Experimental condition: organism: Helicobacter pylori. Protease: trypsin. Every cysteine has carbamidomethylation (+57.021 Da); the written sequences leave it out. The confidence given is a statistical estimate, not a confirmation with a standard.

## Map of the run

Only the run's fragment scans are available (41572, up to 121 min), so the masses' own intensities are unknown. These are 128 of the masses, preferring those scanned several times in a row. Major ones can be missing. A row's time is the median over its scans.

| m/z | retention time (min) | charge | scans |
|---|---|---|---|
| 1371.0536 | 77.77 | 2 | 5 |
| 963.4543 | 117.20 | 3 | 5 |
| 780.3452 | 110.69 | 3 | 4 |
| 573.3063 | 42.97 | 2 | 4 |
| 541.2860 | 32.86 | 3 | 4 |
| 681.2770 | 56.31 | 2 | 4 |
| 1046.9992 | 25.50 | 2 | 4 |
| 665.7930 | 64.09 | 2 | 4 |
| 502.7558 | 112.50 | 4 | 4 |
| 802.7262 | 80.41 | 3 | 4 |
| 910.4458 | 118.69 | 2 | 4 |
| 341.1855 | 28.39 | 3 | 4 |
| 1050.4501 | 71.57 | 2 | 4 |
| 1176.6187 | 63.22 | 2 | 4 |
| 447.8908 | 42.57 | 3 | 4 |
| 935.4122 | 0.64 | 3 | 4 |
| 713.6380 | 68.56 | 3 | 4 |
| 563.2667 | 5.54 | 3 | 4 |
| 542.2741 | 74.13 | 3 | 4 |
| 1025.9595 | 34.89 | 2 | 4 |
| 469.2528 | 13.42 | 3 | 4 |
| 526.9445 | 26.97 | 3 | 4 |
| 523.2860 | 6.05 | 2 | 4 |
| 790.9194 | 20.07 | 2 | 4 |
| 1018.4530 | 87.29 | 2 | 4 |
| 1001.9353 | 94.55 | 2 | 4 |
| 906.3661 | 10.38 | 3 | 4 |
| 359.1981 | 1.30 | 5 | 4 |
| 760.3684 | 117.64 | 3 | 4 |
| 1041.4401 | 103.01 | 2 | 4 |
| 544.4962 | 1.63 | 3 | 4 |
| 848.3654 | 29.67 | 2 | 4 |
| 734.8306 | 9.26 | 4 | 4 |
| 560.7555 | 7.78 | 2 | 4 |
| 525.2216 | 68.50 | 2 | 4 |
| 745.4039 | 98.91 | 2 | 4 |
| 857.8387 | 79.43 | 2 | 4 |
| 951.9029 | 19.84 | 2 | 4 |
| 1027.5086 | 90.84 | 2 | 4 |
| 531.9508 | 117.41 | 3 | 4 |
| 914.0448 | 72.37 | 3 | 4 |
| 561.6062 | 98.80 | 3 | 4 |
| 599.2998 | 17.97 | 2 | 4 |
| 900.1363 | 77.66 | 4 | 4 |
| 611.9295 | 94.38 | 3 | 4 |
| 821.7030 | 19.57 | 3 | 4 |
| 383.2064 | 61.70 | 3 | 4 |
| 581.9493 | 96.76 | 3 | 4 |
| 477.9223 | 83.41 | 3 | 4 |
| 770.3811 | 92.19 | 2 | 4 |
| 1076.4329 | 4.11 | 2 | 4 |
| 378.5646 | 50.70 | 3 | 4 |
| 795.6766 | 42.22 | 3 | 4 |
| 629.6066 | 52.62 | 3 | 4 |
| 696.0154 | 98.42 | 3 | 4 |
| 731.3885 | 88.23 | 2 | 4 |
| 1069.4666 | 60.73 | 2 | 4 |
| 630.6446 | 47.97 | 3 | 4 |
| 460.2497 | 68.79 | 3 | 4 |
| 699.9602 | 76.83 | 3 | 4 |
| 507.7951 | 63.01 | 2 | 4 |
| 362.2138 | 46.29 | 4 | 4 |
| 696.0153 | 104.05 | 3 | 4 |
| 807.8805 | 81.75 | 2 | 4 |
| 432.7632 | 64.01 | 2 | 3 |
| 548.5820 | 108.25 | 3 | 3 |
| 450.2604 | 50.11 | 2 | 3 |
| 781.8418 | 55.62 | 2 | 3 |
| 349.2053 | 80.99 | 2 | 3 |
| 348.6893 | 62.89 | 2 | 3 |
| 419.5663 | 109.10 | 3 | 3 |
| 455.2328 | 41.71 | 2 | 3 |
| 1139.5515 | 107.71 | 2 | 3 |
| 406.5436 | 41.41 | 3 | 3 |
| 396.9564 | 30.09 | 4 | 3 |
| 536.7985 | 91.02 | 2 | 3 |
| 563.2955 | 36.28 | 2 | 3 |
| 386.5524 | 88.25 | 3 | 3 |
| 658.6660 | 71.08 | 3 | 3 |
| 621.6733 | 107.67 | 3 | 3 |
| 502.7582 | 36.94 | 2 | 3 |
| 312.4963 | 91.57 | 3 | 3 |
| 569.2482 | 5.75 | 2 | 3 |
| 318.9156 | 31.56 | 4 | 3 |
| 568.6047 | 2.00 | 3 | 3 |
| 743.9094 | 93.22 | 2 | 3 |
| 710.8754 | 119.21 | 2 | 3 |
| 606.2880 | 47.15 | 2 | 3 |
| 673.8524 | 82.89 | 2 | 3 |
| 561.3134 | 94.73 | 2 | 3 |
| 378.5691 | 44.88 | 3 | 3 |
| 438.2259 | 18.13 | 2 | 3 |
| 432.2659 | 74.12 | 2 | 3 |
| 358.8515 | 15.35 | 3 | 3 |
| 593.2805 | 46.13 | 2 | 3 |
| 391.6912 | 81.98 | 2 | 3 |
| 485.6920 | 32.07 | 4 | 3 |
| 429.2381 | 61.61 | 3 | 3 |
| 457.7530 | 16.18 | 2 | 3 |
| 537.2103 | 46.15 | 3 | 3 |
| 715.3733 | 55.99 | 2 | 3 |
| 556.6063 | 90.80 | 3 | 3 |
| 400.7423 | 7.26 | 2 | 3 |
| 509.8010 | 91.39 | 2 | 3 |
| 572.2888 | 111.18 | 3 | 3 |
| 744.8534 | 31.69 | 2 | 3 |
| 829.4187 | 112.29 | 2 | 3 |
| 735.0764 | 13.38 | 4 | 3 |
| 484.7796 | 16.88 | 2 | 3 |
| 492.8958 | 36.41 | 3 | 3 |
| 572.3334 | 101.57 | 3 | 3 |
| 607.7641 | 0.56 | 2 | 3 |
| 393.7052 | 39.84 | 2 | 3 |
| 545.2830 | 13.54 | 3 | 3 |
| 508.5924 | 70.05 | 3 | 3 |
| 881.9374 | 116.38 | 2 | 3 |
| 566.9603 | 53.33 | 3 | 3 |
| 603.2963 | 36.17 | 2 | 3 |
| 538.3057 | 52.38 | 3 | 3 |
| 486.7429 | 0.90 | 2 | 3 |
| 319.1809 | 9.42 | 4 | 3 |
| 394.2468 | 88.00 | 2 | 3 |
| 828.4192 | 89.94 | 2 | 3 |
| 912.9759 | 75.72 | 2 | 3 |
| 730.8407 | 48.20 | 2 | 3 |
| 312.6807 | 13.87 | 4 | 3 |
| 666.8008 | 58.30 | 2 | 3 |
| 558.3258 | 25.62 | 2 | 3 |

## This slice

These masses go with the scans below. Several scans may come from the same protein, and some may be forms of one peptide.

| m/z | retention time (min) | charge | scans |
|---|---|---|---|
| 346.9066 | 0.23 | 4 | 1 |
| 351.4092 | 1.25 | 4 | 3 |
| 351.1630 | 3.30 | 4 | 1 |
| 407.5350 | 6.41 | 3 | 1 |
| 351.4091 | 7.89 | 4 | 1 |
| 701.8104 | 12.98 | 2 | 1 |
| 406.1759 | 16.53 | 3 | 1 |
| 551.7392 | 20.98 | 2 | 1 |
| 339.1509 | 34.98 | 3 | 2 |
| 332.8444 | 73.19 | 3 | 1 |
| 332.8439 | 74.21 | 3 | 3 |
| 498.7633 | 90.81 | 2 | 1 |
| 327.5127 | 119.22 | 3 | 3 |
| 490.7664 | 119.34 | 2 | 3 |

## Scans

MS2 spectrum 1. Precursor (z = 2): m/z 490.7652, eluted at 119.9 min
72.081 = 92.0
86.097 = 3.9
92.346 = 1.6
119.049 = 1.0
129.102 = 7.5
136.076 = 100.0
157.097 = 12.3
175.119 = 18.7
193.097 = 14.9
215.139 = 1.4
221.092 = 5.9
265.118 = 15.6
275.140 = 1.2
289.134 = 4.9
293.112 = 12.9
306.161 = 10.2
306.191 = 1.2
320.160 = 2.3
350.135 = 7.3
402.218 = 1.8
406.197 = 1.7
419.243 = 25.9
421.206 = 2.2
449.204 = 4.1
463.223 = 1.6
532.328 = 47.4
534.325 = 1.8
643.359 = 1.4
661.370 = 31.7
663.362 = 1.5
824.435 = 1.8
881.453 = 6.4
Shortlist:
1. VGYEIIMR	confident
Labelled peaks:
| m/z | ion |
|---|---|
| 175.119 | y1 |
| 306.161 | y2 |
| 419.243 | y3 |
| 532.328 | y4 |
| 661.370 | y5 |
| 824.435 | y6 |
| 881.453 | y7 |
| 157.097 | b2 |
| 320.160 | b3 |
| 449.204 | b4 |
| 289.134 | y2-NH3 |
| 402.218 | y3-NH3 |
| 643.359 | y5-H2O |
| 129.102 | a2 |
| 421.206 | a4 |
| 193.097 | internal GY-CO |
| 221.092 | internal GY |
| 265.118 | internal YE-CO |
| 293.112 | internal YE |
| 350.135 | internal GYE |
| 406.197 | internal YEI |
| 463.223 | internal GYEI |
| 72.081 | immonium V |
| 86.097 | immonium L/I |
| 136.076 | immonium Y |

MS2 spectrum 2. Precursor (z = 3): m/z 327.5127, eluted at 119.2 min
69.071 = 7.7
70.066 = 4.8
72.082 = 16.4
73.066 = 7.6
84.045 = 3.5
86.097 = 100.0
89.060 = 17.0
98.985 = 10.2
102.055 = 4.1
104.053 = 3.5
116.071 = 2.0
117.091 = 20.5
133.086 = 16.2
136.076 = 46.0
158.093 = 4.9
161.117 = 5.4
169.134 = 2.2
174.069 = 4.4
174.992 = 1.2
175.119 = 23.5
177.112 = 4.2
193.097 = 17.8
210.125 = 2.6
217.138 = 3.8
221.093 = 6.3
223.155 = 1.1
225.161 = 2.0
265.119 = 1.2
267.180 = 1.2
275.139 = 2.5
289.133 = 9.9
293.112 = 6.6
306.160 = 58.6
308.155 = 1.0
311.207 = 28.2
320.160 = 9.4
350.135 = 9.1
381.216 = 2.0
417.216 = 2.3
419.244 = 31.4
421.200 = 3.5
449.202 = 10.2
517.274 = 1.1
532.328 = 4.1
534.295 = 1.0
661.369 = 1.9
The same neutral mass as scan 1, at another charge. Shared peaks include scan 1's b3, b4, y1, y2, y3, y4 and y5.
Shortlist:
1. VGYEIIMR	confident
Labelled peaks:
| m/z | ion |
|---|---|
| 175.119 | y1 |
| 306.160 | y2 |
| 419.244 | y3 |
| 210.125 | y3²⁺ |
| 532.328 | y4 |
| 661.369 | y5 |
| 320.160 | b3 |
| 449.202 | b4 |
| 158.093 | y1-NH3 |
| 289.133 | y2-NH3 |
| 193.097 | internal GY-CO |
| 221.093 | internal GY |
| 265.119 | internal YE-CO |
| 293.112 | internal YE |
| 350.135 | internal GYE |
| 72.082 | immonium V |
| 84.045 | immonium E-H2O |
| 86.097 | immonium L/I |
| 102.055 | immonium E |
| 104.053 | immonium M |
| 136.076 | immonium Y |

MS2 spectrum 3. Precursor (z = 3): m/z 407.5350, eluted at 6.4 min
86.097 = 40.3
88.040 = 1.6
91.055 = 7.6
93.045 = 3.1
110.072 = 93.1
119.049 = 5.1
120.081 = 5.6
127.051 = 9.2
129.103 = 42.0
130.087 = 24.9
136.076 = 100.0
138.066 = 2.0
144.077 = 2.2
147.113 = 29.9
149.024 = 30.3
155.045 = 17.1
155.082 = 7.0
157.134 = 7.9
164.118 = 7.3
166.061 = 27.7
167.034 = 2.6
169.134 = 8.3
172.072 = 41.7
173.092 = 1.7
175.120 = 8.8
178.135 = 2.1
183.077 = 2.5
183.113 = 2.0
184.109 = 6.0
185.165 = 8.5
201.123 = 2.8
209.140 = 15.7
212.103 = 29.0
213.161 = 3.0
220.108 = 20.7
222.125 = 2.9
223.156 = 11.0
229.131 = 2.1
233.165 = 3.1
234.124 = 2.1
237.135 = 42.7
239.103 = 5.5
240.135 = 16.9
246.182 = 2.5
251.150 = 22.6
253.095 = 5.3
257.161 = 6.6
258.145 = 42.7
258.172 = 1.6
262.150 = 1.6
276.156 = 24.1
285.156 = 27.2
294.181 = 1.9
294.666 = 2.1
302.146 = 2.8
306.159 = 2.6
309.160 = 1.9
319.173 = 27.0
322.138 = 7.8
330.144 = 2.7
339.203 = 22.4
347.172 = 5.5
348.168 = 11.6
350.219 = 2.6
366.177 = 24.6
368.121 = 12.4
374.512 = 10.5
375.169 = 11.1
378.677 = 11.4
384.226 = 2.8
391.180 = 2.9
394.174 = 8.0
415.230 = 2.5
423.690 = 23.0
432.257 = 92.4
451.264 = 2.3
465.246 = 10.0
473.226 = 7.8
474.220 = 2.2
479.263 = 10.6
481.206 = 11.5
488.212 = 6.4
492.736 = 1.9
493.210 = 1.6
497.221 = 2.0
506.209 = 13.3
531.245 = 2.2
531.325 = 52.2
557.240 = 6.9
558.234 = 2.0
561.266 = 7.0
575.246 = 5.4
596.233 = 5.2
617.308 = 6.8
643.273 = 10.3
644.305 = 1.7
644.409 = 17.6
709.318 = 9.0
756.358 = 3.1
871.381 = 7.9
Shortlist:
1. VHLN[Deamidated]LHDDEK	confident
Labelled peaks:
| m/z | ion |
|---|---|
| 147.113 | y1 |
| 276.156 | y2 |
| 391.180 | y3 |
| 506.209 | y4 |
| 643.273 | y5 |
| 322.138 | y5²⁺ |
| 756.358 | y6 |
| 378.677 | y6²⁺ |
| 871.381 | y7 |
| 492.736 | y8²⁺ |
| 561.266 | y9²⁺ |
| 374.512 | y9³⁺ |
| 237.135 | b2 |
| 350.219 | b3 |
| 465.246 | b4 |
| 473.226 | b8²⁺ |
| 129.103 | y1-H2O |
| 130.087 | y1-NH3 |
| 258.145 | y2-H2O |
| 209.140 | a2 |
| 366.177 | internal HLN[Deamidated] |
| 368.121 | internal HDD |
| 479.263 | internal HLN[Deamidated]L |
| 481.206 | internal N[Deamidated]LHD |
| 86.097 | immonium L/I |
| 88.040 | immonium D |
| 110.072 | immonium H |

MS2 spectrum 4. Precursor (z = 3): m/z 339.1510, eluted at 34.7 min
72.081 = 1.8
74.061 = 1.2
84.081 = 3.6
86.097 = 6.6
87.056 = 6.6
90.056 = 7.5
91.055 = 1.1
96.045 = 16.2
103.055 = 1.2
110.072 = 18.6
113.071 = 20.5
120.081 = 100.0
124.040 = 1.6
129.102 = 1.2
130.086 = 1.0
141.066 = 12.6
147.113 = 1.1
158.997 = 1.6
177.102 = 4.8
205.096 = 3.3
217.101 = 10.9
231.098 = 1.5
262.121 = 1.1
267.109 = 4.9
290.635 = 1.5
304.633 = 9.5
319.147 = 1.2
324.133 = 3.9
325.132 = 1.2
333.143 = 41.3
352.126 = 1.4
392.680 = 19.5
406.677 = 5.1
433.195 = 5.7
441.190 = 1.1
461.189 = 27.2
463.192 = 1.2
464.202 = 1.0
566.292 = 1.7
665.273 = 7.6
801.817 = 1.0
Shortlist:
1. HEGHFGFNA	confident
Labelled peaks:
| m/z | ion |
|---|---|
| 90.056 | y1 |
| 267.109 | b2 |
| 324.133 | b3 |
| 461.189 | b4 |
| 231.098 | b4²⁺ |
| 304.633 | b5²⁺ |
| 665.273 | b6 |
| 333.143 | b6²⁺ |
| 406.677 | b7²⁺ |
| 433.195 | a4 |
| 177.102 | internal FG-CO |
| 205.096 | internal FG |
| 262.121 | internal FN |
| 87.056 | immonium N |
| 110.072 | immonium H |
| 120.081 | immonium F |

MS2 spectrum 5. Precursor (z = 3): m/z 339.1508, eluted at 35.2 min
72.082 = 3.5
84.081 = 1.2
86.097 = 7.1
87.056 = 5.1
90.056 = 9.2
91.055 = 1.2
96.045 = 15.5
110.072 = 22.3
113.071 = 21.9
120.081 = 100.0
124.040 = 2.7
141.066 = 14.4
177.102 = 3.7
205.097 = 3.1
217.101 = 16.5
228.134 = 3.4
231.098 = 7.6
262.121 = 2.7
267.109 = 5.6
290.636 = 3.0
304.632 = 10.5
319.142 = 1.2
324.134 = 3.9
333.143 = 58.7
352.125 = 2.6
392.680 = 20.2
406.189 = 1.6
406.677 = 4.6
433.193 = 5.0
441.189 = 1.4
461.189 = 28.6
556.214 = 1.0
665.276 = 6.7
Same precursor as scan 4. Shared peaks include scan 4's b3, b4, b4²⁺, b5²⁺, b6, b6²⁺, b7²⁺ and y1.
Shortlist:
1. HEGHFGFNA	confident
Labelled peaks:
| m/z | ion |
|---|---|
| 90.056 | y1 |
| 267.109 | b2 |
| 324.134 | b3 |
| 461.189 | b4 |
| 231.098 | b4²⁺ |
| 304.632 | b5²⁺ |
| 665.276 | b6 |
| 333.143 | b6²⁺ |
| 406.677 | b7²⁺ |
| 433.193 | a4 |
| 177.102 | internal FG-CO |
| 205.097 | internal FG |
| 262.121 | internal FN |
| 319.142 | internal GFN |
| 87.056 | immonium N |
| 110.072 | immonium H |
| 120.081 | immonium F |

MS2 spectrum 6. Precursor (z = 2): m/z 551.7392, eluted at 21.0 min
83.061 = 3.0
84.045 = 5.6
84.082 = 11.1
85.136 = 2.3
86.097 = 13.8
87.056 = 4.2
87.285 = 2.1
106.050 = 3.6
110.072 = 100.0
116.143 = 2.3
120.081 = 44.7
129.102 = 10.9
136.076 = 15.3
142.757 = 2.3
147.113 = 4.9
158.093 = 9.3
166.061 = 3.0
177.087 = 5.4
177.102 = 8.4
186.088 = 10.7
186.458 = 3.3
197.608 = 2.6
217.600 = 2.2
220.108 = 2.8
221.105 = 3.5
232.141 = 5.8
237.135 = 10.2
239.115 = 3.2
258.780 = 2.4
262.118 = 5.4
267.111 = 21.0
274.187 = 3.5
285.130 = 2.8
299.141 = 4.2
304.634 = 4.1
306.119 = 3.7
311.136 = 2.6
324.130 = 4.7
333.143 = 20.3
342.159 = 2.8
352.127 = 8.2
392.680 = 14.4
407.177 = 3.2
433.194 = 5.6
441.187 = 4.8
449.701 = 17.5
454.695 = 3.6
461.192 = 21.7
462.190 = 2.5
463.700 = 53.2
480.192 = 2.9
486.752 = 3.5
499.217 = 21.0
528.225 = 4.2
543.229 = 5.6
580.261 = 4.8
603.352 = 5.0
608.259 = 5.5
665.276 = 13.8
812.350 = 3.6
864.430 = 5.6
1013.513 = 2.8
Relative to scan 4, the neutral mass is about 87.03 Da heavier. The peaks in common include that scan's b2, b3, b4, b5²⁺, b6 and b6²⁺. Moved by the same mass: scan 4's y1 to 177.087 (y2 here).
Shortlist:
1. HEGHFGFNAS	confident
Labelled peaks:
| m/z | ion |
|---|---|
| 106.050 | y1 |
| 177.087 | y2 |
| 267.111 | b2 |
| 324.130 | b3 |
| 461.192 | b4 |
| 608.259 | b5 |
| 304.634 | b5²⁺ |
| 665.276 | b6 |
| 333.143 | b6²⁺ |
| 812.350 | b7 |
| 463.700 | b8²⁺ |
| 499.217 | b9²⁺ |
| 306.119 | b3-H2O |
| 454.695 | b8-H2O²⁺ |
| 239.115 | a2 |
| 433.194 | a4 |
| 580.261 | a5 |
| 543.229 | prec-NH3²⁺ |
| 158.093 | internal NA-CO |
| 186.088 | internal NA |
| 262.118 | internal FN |
| 342.159 | internal GHF |
| 84.045 | immonium E-H2O |
| 87.056 | immonium N |
| 110.072 | immonium H |
| 120.081 | immonium F |

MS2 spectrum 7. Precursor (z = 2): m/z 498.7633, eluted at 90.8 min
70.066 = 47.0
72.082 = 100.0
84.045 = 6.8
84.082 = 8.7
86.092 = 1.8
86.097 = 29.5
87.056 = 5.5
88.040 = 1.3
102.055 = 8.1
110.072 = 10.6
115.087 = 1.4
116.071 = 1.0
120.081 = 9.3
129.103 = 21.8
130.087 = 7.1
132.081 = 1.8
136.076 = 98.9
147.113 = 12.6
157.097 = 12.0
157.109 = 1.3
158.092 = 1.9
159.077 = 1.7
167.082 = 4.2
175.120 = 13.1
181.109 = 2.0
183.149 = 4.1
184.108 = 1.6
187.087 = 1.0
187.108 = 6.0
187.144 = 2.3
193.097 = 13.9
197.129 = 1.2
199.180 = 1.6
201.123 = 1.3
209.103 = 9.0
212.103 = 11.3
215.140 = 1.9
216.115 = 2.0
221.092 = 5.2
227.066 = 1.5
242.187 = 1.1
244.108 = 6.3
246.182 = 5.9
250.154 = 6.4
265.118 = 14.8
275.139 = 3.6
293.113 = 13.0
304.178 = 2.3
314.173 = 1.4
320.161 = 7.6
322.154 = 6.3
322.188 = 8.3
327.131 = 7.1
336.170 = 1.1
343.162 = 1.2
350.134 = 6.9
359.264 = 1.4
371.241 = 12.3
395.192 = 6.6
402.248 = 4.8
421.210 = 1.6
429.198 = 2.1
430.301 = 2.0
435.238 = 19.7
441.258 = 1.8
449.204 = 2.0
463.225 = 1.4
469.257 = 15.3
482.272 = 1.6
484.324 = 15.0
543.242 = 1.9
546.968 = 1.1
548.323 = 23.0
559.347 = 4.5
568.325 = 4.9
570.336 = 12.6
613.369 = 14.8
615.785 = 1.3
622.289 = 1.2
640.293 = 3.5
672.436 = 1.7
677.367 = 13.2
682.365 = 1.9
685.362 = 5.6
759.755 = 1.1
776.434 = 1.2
Relative to scan 2, the neutral mass is about 16.00 Da heavier. The peaks in common include scan 2's b3, b4 and y1. Moved by the same mass: scan 2's y2 to 322.154, y3 to 435.238, y4 to 548.323, y5 to 677.367.
Shortlist:
1. VGYEIIM[Oxidation]R	confident
Labelled peaks:
| m/z | ion |
|---|---|
| 175.120 | y1 |
| 322.154 | y2 |
| 435.238 | y3 |
| 548.323 | y4 |
| 677.367 | y5 |
| 157.097 | b2 |
| 320.161 | b3 |
| 449.204 | b4 |
| 157.109 | y1-H2O |
| 158.092 | y1-NH3 |
| 371.241 | y3-CH4SO |
| 484.324 | y4-CH4SO |
| 613.369 | y5-CH4SO |
| 776.434 | y6-CH4SO |
| 129.103 | a2 |
| 421.210 | a4 |
| 193.097 | internal GY-CO |
| 221.092 | internal GY |
| 265.118 | internal YE-CO |
| 293.113 | internal YE |
| 350.134 | internal GYE |
| 72.082 | immonium V |
| 84.045 | immonium E-H2O |
| 86.097 | immonium L/I |
| 102.055 | immonium E |
| 136.076 | immonium Y |
Further peaks fit a co-eluting peptide: HAIFVNEDAPNLR, 3+, precursor 499.26. Ions: b2 209.103, b3 322.188, y3 402.248, b4 469.257, b5 568.325, y5 570.336, b6 682.365, y6 685.362

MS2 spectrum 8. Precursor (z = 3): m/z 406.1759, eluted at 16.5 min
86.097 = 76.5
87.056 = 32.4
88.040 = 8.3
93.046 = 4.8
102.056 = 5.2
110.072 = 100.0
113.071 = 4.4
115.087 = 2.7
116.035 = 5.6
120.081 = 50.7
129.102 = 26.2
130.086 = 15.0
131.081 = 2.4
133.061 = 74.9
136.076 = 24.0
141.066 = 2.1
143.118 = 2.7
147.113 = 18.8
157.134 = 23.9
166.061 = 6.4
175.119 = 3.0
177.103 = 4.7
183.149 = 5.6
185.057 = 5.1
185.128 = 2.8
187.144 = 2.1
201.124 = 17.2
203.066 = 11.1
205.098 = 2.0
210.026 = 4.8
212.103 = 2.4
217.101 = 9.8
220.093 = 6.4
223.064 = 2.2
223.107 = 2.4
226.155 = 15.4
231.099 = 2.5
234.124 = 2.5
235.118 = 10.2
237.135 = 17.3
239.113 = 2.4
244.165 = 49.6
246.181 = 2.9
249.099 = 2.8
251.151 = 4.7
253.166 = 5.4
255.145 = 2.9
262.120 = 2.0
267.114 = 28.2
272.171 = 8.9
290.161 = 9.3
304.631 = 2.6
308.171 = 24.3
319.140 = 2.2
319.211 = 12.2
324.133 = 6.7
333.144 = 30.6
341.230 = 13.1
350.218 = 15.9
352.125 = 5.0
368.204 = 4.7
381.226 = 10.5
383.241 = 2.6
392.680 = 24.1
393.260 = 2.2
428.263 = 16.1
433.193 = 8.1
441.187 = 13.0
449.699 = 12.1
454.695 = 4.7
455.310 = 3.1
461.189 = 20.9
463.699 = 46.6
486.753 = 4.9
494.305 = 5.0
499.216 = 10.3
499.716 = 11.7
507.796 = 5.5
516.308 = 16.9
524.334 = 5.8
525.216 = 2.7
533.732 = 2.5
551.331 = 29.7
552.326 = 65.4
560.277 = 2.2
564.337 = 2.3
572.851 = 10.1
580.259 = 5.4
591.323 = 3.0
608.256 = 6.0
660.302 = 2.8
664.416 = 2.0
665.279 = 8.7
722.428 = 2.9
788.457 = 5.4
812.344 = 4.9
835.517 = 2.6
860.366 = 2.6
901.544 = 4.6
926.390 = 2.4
Compared with scan 6, this peptide measures about 114.04 Da heavier. Shared peaks include that scan's b4, b5, b5²⁺, b6, b6²⁺, b7, b8²⁺ and b9²⁺. Moved by the same mass: that scan's y1 to 220.093 (y2 here).
Shortlist:
1. HEGHFGFNASN	confident
Labelled peaks:
| m/z | ion |
|---|---|
| 133.061 | y1 |
| 220.093 | y2 |
| 324.133 | b3 |
| 461.189 | b4 |
| 231.099 | b4²⁺ |
| 608.256 | b5 |
| 304.631 | b5²⁺ |
| 665.279 | b6 |
| 333.144 | b6²⁺ |
| 812.344 | b7 |
| 926.390 | b8 |
| 463.699 | b8²⁺ |
| 499.216 | b9²⁺ |
| 116.035 | y1-NH3 |
| 203.066 | y2-NH3 |
| 249.099 | b2-H2O |
| 454.695 | b8-H2O²⁺ |
| 533.732 | b10-H2O²⁺ |
| 239.113 | a2 |
| 433.193 | a4 |
| 580.259 | a5 |
| 319.140 | internal GFN |
| 87.056 | immonium N |
| 102.056 | immonium E |
| 110.072 | immonium H |
| 120.081 | immonium F |
| 499.716 | b9²⁺ isotope |

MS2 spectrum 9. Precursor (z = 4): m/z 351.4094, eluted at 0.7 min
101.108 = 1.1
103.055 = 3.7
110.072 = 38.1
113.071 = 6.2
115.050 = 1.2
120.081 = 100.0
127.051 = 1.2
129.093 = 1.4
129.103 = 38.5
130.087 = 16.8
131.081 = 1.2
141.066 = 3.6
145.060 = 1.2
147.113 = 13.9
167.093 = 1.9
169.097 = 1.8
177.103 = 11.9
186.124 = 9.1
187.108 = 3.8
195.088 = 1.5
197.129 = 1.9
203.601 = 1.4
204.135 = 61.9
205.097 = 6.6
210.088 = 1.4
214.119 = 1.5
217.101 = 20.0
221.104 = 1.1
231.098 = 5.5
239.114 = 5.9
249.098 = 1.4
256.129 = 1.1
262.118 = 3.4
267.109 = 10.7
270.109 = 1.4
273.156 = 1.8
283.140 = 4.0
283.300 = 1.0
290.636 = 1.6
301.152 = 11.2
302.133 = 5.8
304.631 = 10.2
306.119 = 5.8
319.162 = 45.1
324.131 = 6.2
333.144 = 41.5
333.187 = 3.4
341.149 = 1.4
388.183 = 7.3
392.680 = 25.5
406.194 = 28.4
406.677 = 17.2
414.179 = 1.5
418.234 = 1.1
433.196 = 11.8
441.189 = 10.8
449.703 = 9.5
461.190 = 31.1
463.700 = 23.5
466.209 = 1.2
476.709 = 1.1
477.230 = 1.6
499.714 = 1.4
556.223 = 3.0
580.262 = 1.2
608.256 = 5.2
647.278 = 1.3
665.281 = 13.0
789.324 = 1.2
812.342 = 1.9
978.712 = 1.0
Compared with scan 8, this peptide measures about 186.10 Da heavier. Shared peaks include that scan's b4, b4²⁺, b5, b5²⁺, b6, b6²⁺, b7 and b8²⁺. Moved by the same mass: scan 8's y1 to 319.162 (y3 here), y2 to 406.194 (y4 here).
Shortlist:
1. HEGHFGFNASN[Deamidated]GK	confident
Labelled peaks:
| m/z | ion |
|---|---|
| 147.113 | y1 |
| 204.135 | y2 |
| 319.162 | y3 |
| 406.194 | y4 |
| 203.601 | y4²⁺ |
| 477.230 | y5 |
| 267.109 | b2 |
| 324.131 | b3 |
| 461.190 | b4 |
| 231.098 | b4²⁺ |
| 608.256 | b5 |
| 304.631 | b5²⁺ |
| 665.281 | b6 |
| 333.144 | b6²⁺ |
| 812.342 | b7 |
| 406.677 | b7²⁺ |
| 463.700 | b8²⁺ |
| 129.103 | y1-H2O |
| 130.087 | y1-NH3 |
| 186.124 | y2-H2O |
| 187.108 | y2-NH3 |
| 301.152 | y3-H2O |
| 302.133 | y3-NH3 |
| 388.183 | y4-H2O |
| 195.088 | y4-NH3²⁺ |
| 249.098 | b2-H2O |
| 306.119 | b3-H2O |
| 239.114 | a2 |
| 433.196 | a4 |
| 580.262 | a5 |
| 177.103 | internal FG-CO |
| 205.097 | internal FG |
| 262.118 | internal FN |
| 466.209 | internal FGFN |
| 101.108 | immonium K |
| 110.072 | immonium H |
| 120.081 | immonium F |

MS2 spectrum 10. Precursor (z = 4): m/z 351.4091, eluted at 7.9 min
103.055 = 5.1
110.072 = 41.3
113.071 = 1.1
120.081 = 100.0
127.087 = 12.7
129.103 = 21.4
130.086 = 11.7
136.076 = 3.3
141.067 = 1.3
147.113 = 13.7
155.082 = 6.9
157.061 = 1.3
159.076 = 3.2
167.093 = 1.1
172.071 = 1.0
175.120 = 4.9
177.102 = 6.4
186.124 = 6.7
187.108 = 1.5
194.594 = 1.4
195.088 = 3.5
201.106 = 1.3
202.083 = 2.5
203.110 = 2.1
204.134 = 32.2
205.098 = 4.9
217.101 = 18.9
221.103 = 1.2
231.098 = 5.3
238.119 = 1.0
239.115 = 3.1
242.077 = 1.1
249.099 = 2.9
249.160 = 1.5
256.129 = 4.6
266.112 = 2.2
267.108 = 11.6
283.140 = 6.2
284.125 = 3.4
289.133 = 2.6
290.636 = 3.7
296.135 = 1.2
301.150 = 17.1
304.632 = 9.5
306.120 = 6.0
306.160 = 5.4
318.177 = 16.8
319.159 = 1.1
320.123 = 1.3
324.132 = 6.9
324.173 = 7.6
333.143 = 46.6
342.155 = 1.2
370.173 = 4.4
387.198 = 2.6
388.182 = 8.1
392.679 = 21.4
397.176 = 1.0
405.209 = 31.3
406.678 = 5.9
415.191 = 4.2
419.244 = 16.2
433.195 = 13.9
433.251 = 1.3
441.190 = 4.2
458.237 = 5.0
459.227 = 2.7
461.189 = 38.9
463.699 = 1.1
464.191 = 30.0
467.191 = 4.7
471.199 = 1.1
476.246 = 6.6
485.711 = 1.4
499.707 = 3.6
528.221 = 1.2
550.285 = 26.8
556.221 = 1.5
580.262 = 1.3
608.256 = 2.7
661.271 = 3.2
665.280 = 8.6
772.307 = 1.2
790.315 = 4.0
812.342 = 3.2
The same precursor as scan 9, but 7 min later. A modification may sit on another residue here, which would move the fragments between the two sites. The peaks in common include scan 9's b5, b5²⁺, b6, b6²⁺, b7, b7²⁺, y1 and y2.
Shortlist:
1. HEGHFGFN[Deamidated]ASNGK	confident
Labelled peaks:
| m/z | ion |
|---|---|
| 147.113 | y1 |
| 204.134 | y2 |
| 318.177 | y3 |
| 405.209 | y4 |
| 203.110 | y4²⁺ |
| 476.246 | y5 |
| 267.108 | b2 |
| 324.132 | b3 |
| 461.189 | b4 |
| 231.098 | b4²⁺ |
| 608.256 | b5 |
| 304.632 | b5²⁺ |
| 665.280 | b6 |
| 333.143 | b6²⁺ |
| 812.342 | b7 |
| 406.678 | b7²⁺ |
| 464.191 | b8²⁺ |
| 499.707 | b9²⁺ |
| 129.103 | y1-H2O |
| 130.086 | y1-NH3 |
| 186.124 | y2-H2O |
| 187.108 | y2-NH3 |
| 301.150 | y3-NH3 |
| 387.198 | y4-H2O |
| 388.182 | y4-NH3 |
| 194.594 | y4-NH3²⁺ |
| 458.237 | y5-H2O |
| 249.099 | b2-H2O |
| 306.120 | b3-H2O |
| 239.115 | a2 |
| 433.195 | a4 |
| 580.262 | a5 |
| 141.067 | internal AS-H2O |
| 159.076 | internal AS |
| 167.093 | internal GH-CO |
| 172.071 | internal NG |
| 177.102 | internal FG-CO |
| 195.088 | internal GH |
| 202.083 | internal SN |
| 205.098 | internal FG |
| 320.123 | internal GFN[Deamidated] |
| 342.155 | internal GHF |
| 467.191 | internal FGFN[Deamidated] |
| 471.199 | internal EGHF |
| 110.072 | immonium H |
| 120.081 | immonium F |

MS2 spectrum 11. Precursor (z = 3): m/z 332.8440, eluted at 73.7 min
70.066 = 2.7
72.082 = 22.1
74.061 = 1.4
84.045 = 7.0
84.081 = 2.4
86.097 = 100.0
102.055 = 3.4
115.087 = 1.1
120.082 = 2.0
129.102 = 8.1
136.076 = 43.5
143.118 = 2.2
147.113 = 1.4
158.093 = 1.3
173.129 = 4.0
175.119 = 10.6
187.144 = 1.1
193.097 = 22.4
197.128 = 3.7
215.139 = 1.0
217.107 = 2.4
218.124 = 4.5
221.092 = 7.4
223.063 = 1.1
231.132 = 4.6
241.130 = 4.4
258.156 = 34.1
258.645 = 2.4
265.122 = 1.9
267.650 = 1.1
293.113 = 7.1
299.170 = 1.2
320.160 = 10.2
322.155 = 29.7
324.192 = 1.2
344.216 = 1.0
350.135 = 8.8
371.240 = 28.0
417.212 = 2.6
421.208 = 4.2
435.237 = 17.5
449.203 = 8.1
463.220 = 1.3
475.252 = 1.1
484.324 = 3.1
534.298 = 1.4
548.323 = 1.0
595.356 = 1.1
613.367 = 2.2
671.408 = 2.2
The same neutral mass as scan 7, in a different charge state, but 17 min earlier. Recurring here: that scan's b3, b4, y1, y2, y3 and y4.
Shortlist:
1. VGYEIIM[Oxidation]R	confident
Labelled peaks:
| m/z | ion |
|---|---|
| 175.119 | y1 |
| 322.155 | y2 |
| 435.237 | y3 |
| 218.124 | y3²⁺ |
| 548.323 | y4 |
| 320.160 | b3 |
| 449.203 | b4 |
| 158.093 | y1-NH3 |
| 258.156 | y2-CH4SO |
| 371.240 | y3-CH4SO |
| 484.324 | y4-CH4SO |
| 613.367 | y5-CH4SO |
| 129.102 | a2 |
| 421.208 | a4 |
| 193.097 | internal GY-CO |
| 221.092 | internal GY |
| 293.113 | internal YE |
| 350.135 | internal GYE |
| 463.220 | internal GYEI |
| 72.082 | immonium V |
| 84.045 | immonium E-H2O |
| 86.097 | immonium L/I |
| 102.055 | immonium E |
| 136.076 | immonium Y |

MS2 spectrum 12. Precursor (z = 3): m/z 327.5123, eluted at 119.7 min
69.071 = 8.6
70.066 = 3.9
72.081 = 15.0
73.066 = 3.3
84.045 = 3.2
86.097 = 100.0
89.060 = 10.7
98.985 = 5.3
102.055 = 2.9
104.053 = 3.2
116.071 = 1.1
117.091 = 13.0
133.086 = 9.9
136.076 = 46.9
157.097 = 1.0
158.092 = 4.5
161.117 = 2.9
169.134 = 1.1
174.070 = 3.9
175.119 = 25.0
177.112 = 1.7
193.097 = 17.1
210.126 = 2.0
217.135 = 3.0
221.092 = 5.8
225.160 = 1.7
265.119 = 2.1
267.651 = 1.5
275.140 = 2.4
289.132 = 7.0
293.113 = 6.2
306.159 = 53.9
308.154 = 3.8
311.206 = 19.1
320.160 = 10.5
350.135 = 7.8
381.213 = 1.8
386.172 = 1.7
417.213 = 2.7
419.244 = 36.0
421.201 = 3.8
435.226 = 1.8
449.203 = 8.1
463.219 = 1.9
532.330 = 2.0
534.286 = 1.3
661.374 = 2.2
The same neutral mass as scan 1, in a different charge state and at about the same time. The peaks in common include scan 1's b2, b3, b4, y1, y2, y3, y4 and y5.
Shortlist:
1. VGYEIIMR	confident
Labelled peaks:
| m/z | ion |
|---|---|
| 175.119 | y1 |
| 306.159 | y2 |
| 419.244 | y3 |
| 210.126 | y3²⁺ |
| 532.330 | y4 |
| 661.374 | y5 |
| 157.097 | b2 |
| 320.160 | b3 |
| 449.203 | b4 |
| 158.092 | y1-NH3 |
| 289.132 | y2-NH3 |
| 193.097 | internal GY-CO |
| 221.092 | internal GY |
| 265.119 | internal YE-CO |
| 293.113 | internal YE |
| 350.135 | internal GYE |
| 463.219 | internal GYEI |
| 72.081 | immonium V |
| 84.045 | immonium E-H2O |
| 86.097 | immonium L/I |
| 102.055 | immonium E |
| 104.053 | immonium M |
| 136.076 | immonium Y |

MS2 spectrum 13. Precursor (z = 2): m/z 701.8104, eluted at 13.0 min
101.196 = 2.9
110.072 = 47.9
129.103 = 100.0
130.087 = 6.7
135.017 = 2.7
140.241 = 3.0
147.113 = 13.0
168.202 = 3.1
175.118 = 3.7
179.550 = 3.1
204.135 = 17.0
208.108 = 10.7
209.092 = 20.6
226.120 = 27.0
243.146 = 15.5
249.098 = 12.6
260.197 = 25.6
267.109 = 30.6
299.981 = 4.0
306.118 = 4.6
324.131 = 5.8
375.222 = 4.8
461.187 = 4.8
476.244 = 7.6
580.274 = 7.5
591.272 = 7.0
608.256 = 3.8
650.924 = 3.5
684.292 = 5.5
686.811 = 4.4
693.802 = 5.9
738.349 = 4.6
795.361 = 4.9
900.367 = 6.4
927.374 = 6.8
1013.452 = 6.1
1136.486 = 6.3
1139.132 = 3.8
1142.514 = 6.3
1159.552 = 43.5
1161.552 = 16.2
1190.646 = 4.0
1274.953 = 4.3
Same neutral mass as scan 10, in a different charge state, but 5 min later. The peaks in common include that scan's b2, b3, b4, b5, y1, y2 and y5.
Shortlist:
1. HEGHFGFN[Deamidated]ASNGK	confident
Labelled peaks:
| m/z | ion |
|---|---|
| 147.113 | y1 |
| 204.135 | y2 |
| 476.244 | y5 |
| 591.272 | y6 |
| 738.349 | y7 |
| 795.361 | y8 |
| 267.109 | b2 |
| 324.131 | b3 |
| 461.187 | b4 |
| 608.256 | b5 |
| 927.374 | b8 |
| 129.103 | y1-H2O |
| 130.087 | y1-NH3 |
| 249.098 | b2-H2O |
| 306.118 | b3-H2O |
| 110.072 | immonium H |

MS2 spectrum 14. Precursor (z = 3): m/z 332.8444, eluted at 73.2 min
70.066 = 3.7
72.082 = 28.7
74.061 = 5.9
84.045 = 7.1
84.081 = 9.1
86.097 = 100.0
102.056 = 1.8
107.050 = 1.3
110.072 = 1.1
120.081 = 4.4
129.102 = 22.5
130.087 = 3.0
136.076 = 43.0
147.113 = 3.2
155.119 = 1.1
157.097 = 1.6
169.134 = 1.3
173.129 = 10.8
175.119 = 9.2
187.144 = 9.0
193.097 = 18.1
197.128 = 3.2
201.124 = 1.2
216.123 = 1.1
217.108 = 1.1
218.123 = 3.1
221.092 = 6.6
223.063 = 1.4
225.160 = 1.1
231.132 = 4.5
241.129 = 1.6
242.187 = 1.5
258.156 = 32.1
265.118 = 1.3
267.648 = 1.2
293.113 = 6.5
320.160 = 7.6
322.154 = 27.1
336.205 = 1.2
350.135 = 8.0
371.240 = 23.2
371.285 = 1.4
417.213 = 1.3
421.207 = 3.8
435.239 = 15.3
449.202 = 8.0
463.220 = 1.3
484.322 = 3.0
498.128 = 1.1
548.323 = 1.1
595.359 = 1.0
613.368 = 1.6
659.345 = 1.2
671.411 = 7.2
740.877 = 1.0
Same neutral mass as scan 7, at another charge, but 18 min earlier. The peaks in common include scan 7's b2, b3, b4, y1, y2, y3 and y4.
Shortlist:
1. VGYEIIM[Oxidation]R	confident
Labelled peaks:
| m/z | ion |
|---|---|
| 175.119 | y1 |
| 322.154 | y2 |
| 435.239 | y3 |
| 218.123 | y3²⁺ |
| 548.323 | y4 |
| 157.097 | b2 |
| 320.160 | b3 |
| 449.202 | b4 |
| 258.156 | y2-CH4SO |
| 371.240 | y3-CH4SO |
| 484.322 | y4-CH4SO |
| 613.368 | y5-CH4SO |
| 129.102 | a2 |
| 421.207 | a4 |
| 193.097 | internal GY-CO |
| 221.092 | internal GY |
| 265.118 | internal YE-CO |
| 293.113 | internal YE |
| 350.135 | internal GYE |
| 463.220 | internal GYEI |
| 72.082 | immonium V |
| 84.045 | immonium E-H2O |
| 86.097 | immonium L/I |
| 102.056 | immonium E |
| 136.076 | immonium Y |

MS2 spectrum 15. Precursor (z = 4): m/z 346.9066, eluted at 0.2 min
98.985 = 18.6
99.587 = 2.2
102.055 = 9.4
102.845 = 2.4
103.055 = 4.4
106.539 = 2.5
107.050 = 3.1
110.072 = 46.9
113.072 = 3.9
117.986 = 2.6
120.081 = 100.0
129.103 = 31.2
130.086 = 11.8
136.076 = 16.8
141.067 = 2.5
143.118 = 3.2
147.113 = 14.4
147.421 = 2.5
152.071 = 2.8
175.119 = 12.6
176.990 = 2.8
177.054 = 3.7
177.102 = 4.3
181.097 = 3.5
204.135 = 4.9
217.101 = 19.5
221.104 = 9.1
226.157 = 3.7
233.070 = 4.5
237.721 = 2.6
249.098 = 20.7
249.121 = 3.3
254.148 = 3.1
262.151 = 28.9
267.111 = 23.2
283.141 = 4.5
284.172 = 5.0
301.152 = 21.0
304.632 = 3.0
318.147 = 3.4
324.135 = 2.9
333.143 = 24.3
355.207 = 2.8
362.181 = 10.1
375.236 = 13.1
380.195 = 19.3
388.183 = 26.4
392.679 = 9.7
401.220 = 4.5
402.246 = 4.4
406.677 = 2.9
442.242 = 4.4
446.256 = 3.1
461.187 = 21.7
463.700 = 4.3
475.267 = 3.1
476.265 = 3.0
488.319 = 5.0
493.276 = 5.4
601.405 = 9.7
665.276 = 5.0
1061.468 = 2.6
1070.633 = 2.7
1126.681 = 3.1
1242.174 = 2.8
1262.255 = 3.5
Relative to scan 13, this peptide measures about 18.01 Da lighter. Recurring here: that scan's b2, b3, b4, y1 and y2.
Shortlist:
1. HEGHFGFNASN[Ammonia-loss]GK	likely
Labelled peaks:
| m/z | ion |
|---|---|
| 147.113 | y1 |
| 204.135 | y2 |
| 301.152 | y3 |
| 388.183 | y4 |
| 1061.468 | y10 |
| 267.111 | b2 |
| 324.135 | b3 |
| 461.187 | b4 |
| 304.632 | b5²⁺ |
| 665.276 | b6 |
| 333.143 | b6²⁺ |
| 406.677 | b7²⁺ |
| 463.700 | b8²⁺ |
| 129.103 | y1-H2O |
| 130.086 | y1-NH3 |
| 283.141 | y3-H2O |
| 249.098 | b2-H2O |
| 102.055 | immonium E |
| 110.072 | immonium H |
| 120.081 | immonium F |

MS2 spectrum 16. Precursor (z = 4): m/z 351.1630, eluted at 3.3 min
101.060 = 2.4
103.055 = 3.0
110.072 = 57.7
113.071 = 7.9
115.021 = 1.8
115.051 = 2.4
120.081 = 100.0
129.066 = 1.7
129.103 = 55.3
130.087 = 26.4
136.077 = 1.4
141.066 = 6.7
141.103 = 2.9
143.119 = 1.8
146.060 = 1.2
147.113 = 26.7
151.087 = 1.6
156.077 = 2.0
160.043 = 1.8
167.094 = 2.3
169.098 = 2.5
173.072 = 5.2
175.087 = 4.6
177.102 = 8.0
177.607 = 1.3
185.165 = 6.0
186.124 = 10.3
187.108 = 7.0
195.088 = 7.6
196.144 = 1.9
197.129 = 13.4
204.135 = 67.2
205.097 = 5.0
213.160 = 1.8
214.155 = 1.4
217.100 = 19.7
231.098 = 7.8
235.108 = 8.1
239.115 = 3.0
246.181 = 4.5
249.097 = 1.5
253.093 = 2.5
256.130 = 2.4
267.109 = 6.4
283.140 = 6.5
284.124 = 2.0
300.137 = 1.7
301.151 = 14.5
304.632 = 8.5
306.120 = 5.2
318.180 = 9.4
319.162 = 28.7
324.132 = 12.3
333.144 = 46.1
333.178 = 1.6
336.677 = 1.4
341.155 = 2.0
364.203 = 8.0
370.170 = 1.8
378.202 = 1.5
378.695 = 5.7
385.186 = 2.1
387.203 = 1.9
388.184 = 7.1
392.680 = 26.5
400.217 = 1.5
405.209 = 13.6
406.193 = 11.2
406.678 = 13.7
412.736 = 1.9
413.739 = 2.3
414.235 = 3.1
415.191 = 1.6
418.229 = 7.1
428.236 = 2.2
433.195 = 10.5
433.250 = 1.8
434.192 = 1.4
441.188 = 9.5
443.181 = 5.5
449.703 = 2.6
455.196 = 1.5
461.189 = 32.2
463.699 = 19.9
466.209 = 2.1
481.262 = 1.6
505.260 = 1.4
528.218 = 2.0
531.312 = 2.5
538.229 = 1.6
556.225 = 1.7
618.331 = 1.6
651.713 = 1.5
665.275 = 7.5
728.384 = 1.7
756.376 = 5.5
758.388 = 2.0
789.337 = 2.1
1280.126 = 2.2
Compared with scan 13, this peptide measures about 0.98 Da lighter. Shared peaks include scan 13's b2, b3, b4, y1 and y2.
Shortlist:
1. HEGHFGFNASNGK	confident
Labelled peaks:
| m/z | ion |
|---|---|
| 147.113 | y1 |
| 204.135 | y2 |
| 318.180 | y3 |
| 405.209 | y4 |
| 267.109 | b2 |
| 324.132 | b3 |
| 461.189 | b4 |
| 231.098 | b4²⁺ |
| 304.632 | b5²⁺ |
| 665.275 | b6 |
| 333.144 | b6²⁺ |
| 406.678 | b7²⁺ |
| 463.699 | b8²⁺ |
| 129.103 | y1-H2O |
| 130.087 | y1-NH3 |
| 186.124 | y2-H2O |
| 187.108 | y2-NH3 |
| 301.151 | y3-NH3 |
| 387.203 | y4-H2O |
| 388.184 | y4-NH3 |
| 249.097 | b2-H2O |
| 306.120 | b3-H2O |
| 443.181 | b4-H2O |
| 239.115 | a2 |
| 433.195 | a4 |
| 167.094 | internal GH-CO |
| 177.102 | internal FG-CO |
| 195.088 | internal GH |
| 205.097 | internal FG |
| 466.209 | internal FGFN |
| 110.072 | immonium H |
| 120.081 | immonium F |

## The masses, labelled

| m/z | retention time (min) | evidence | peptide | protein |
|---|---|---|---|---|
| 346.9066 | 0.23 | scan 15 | HEGHFGFNASN[Ammonia-loss]GK (uncertain) | groEL, if the peptide is right |
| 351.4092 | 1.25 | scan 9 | HEGHFGFNASN[Deamidated]GK | groEL |
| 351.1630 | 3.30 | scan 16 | HEGHFGFNASNGK | groEL |
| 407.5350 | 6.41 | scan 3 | VHLN[Deamidated]LHDDEK | groEL |
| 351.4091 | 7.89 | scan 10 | HEGHFGFN[Deamidated]ASNGK | groEL |
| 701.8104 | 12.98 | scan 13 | HEGHFGFN[Deamidated]ASNGK | groEL |
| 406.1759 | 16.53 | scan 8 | HEGHFGFNASN | groEL |
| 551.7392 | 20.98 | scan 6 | HEGHFGFNAS | groEL |
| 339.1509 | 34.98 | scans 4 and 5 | HEGHFGFNA | groEL |
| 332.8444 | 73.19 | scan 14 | VGYEIIM[Oxidation]R | groEL |
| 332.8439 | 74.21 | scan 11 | VGYEIIM[Oxidation]R | groEL |
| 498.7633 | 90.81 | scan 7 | VGYEIIM[Oxidation]R | groEL |
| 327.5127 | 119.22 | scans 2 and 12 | VGYEIIMR | groEL |
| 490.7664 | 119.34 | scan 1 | VGYEIIMR | groEL |

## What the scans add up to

- Scans 1, 2, 3, 4, 5, 6, 7, 8, 9, 10, 11, 12, 13, 14 and 16: 6 peptides of Chaperonin GroEL (groEL, P42383). These scans cover residues 425-442 and 469-481 of its 546 residues. Scan 15 may belong here too.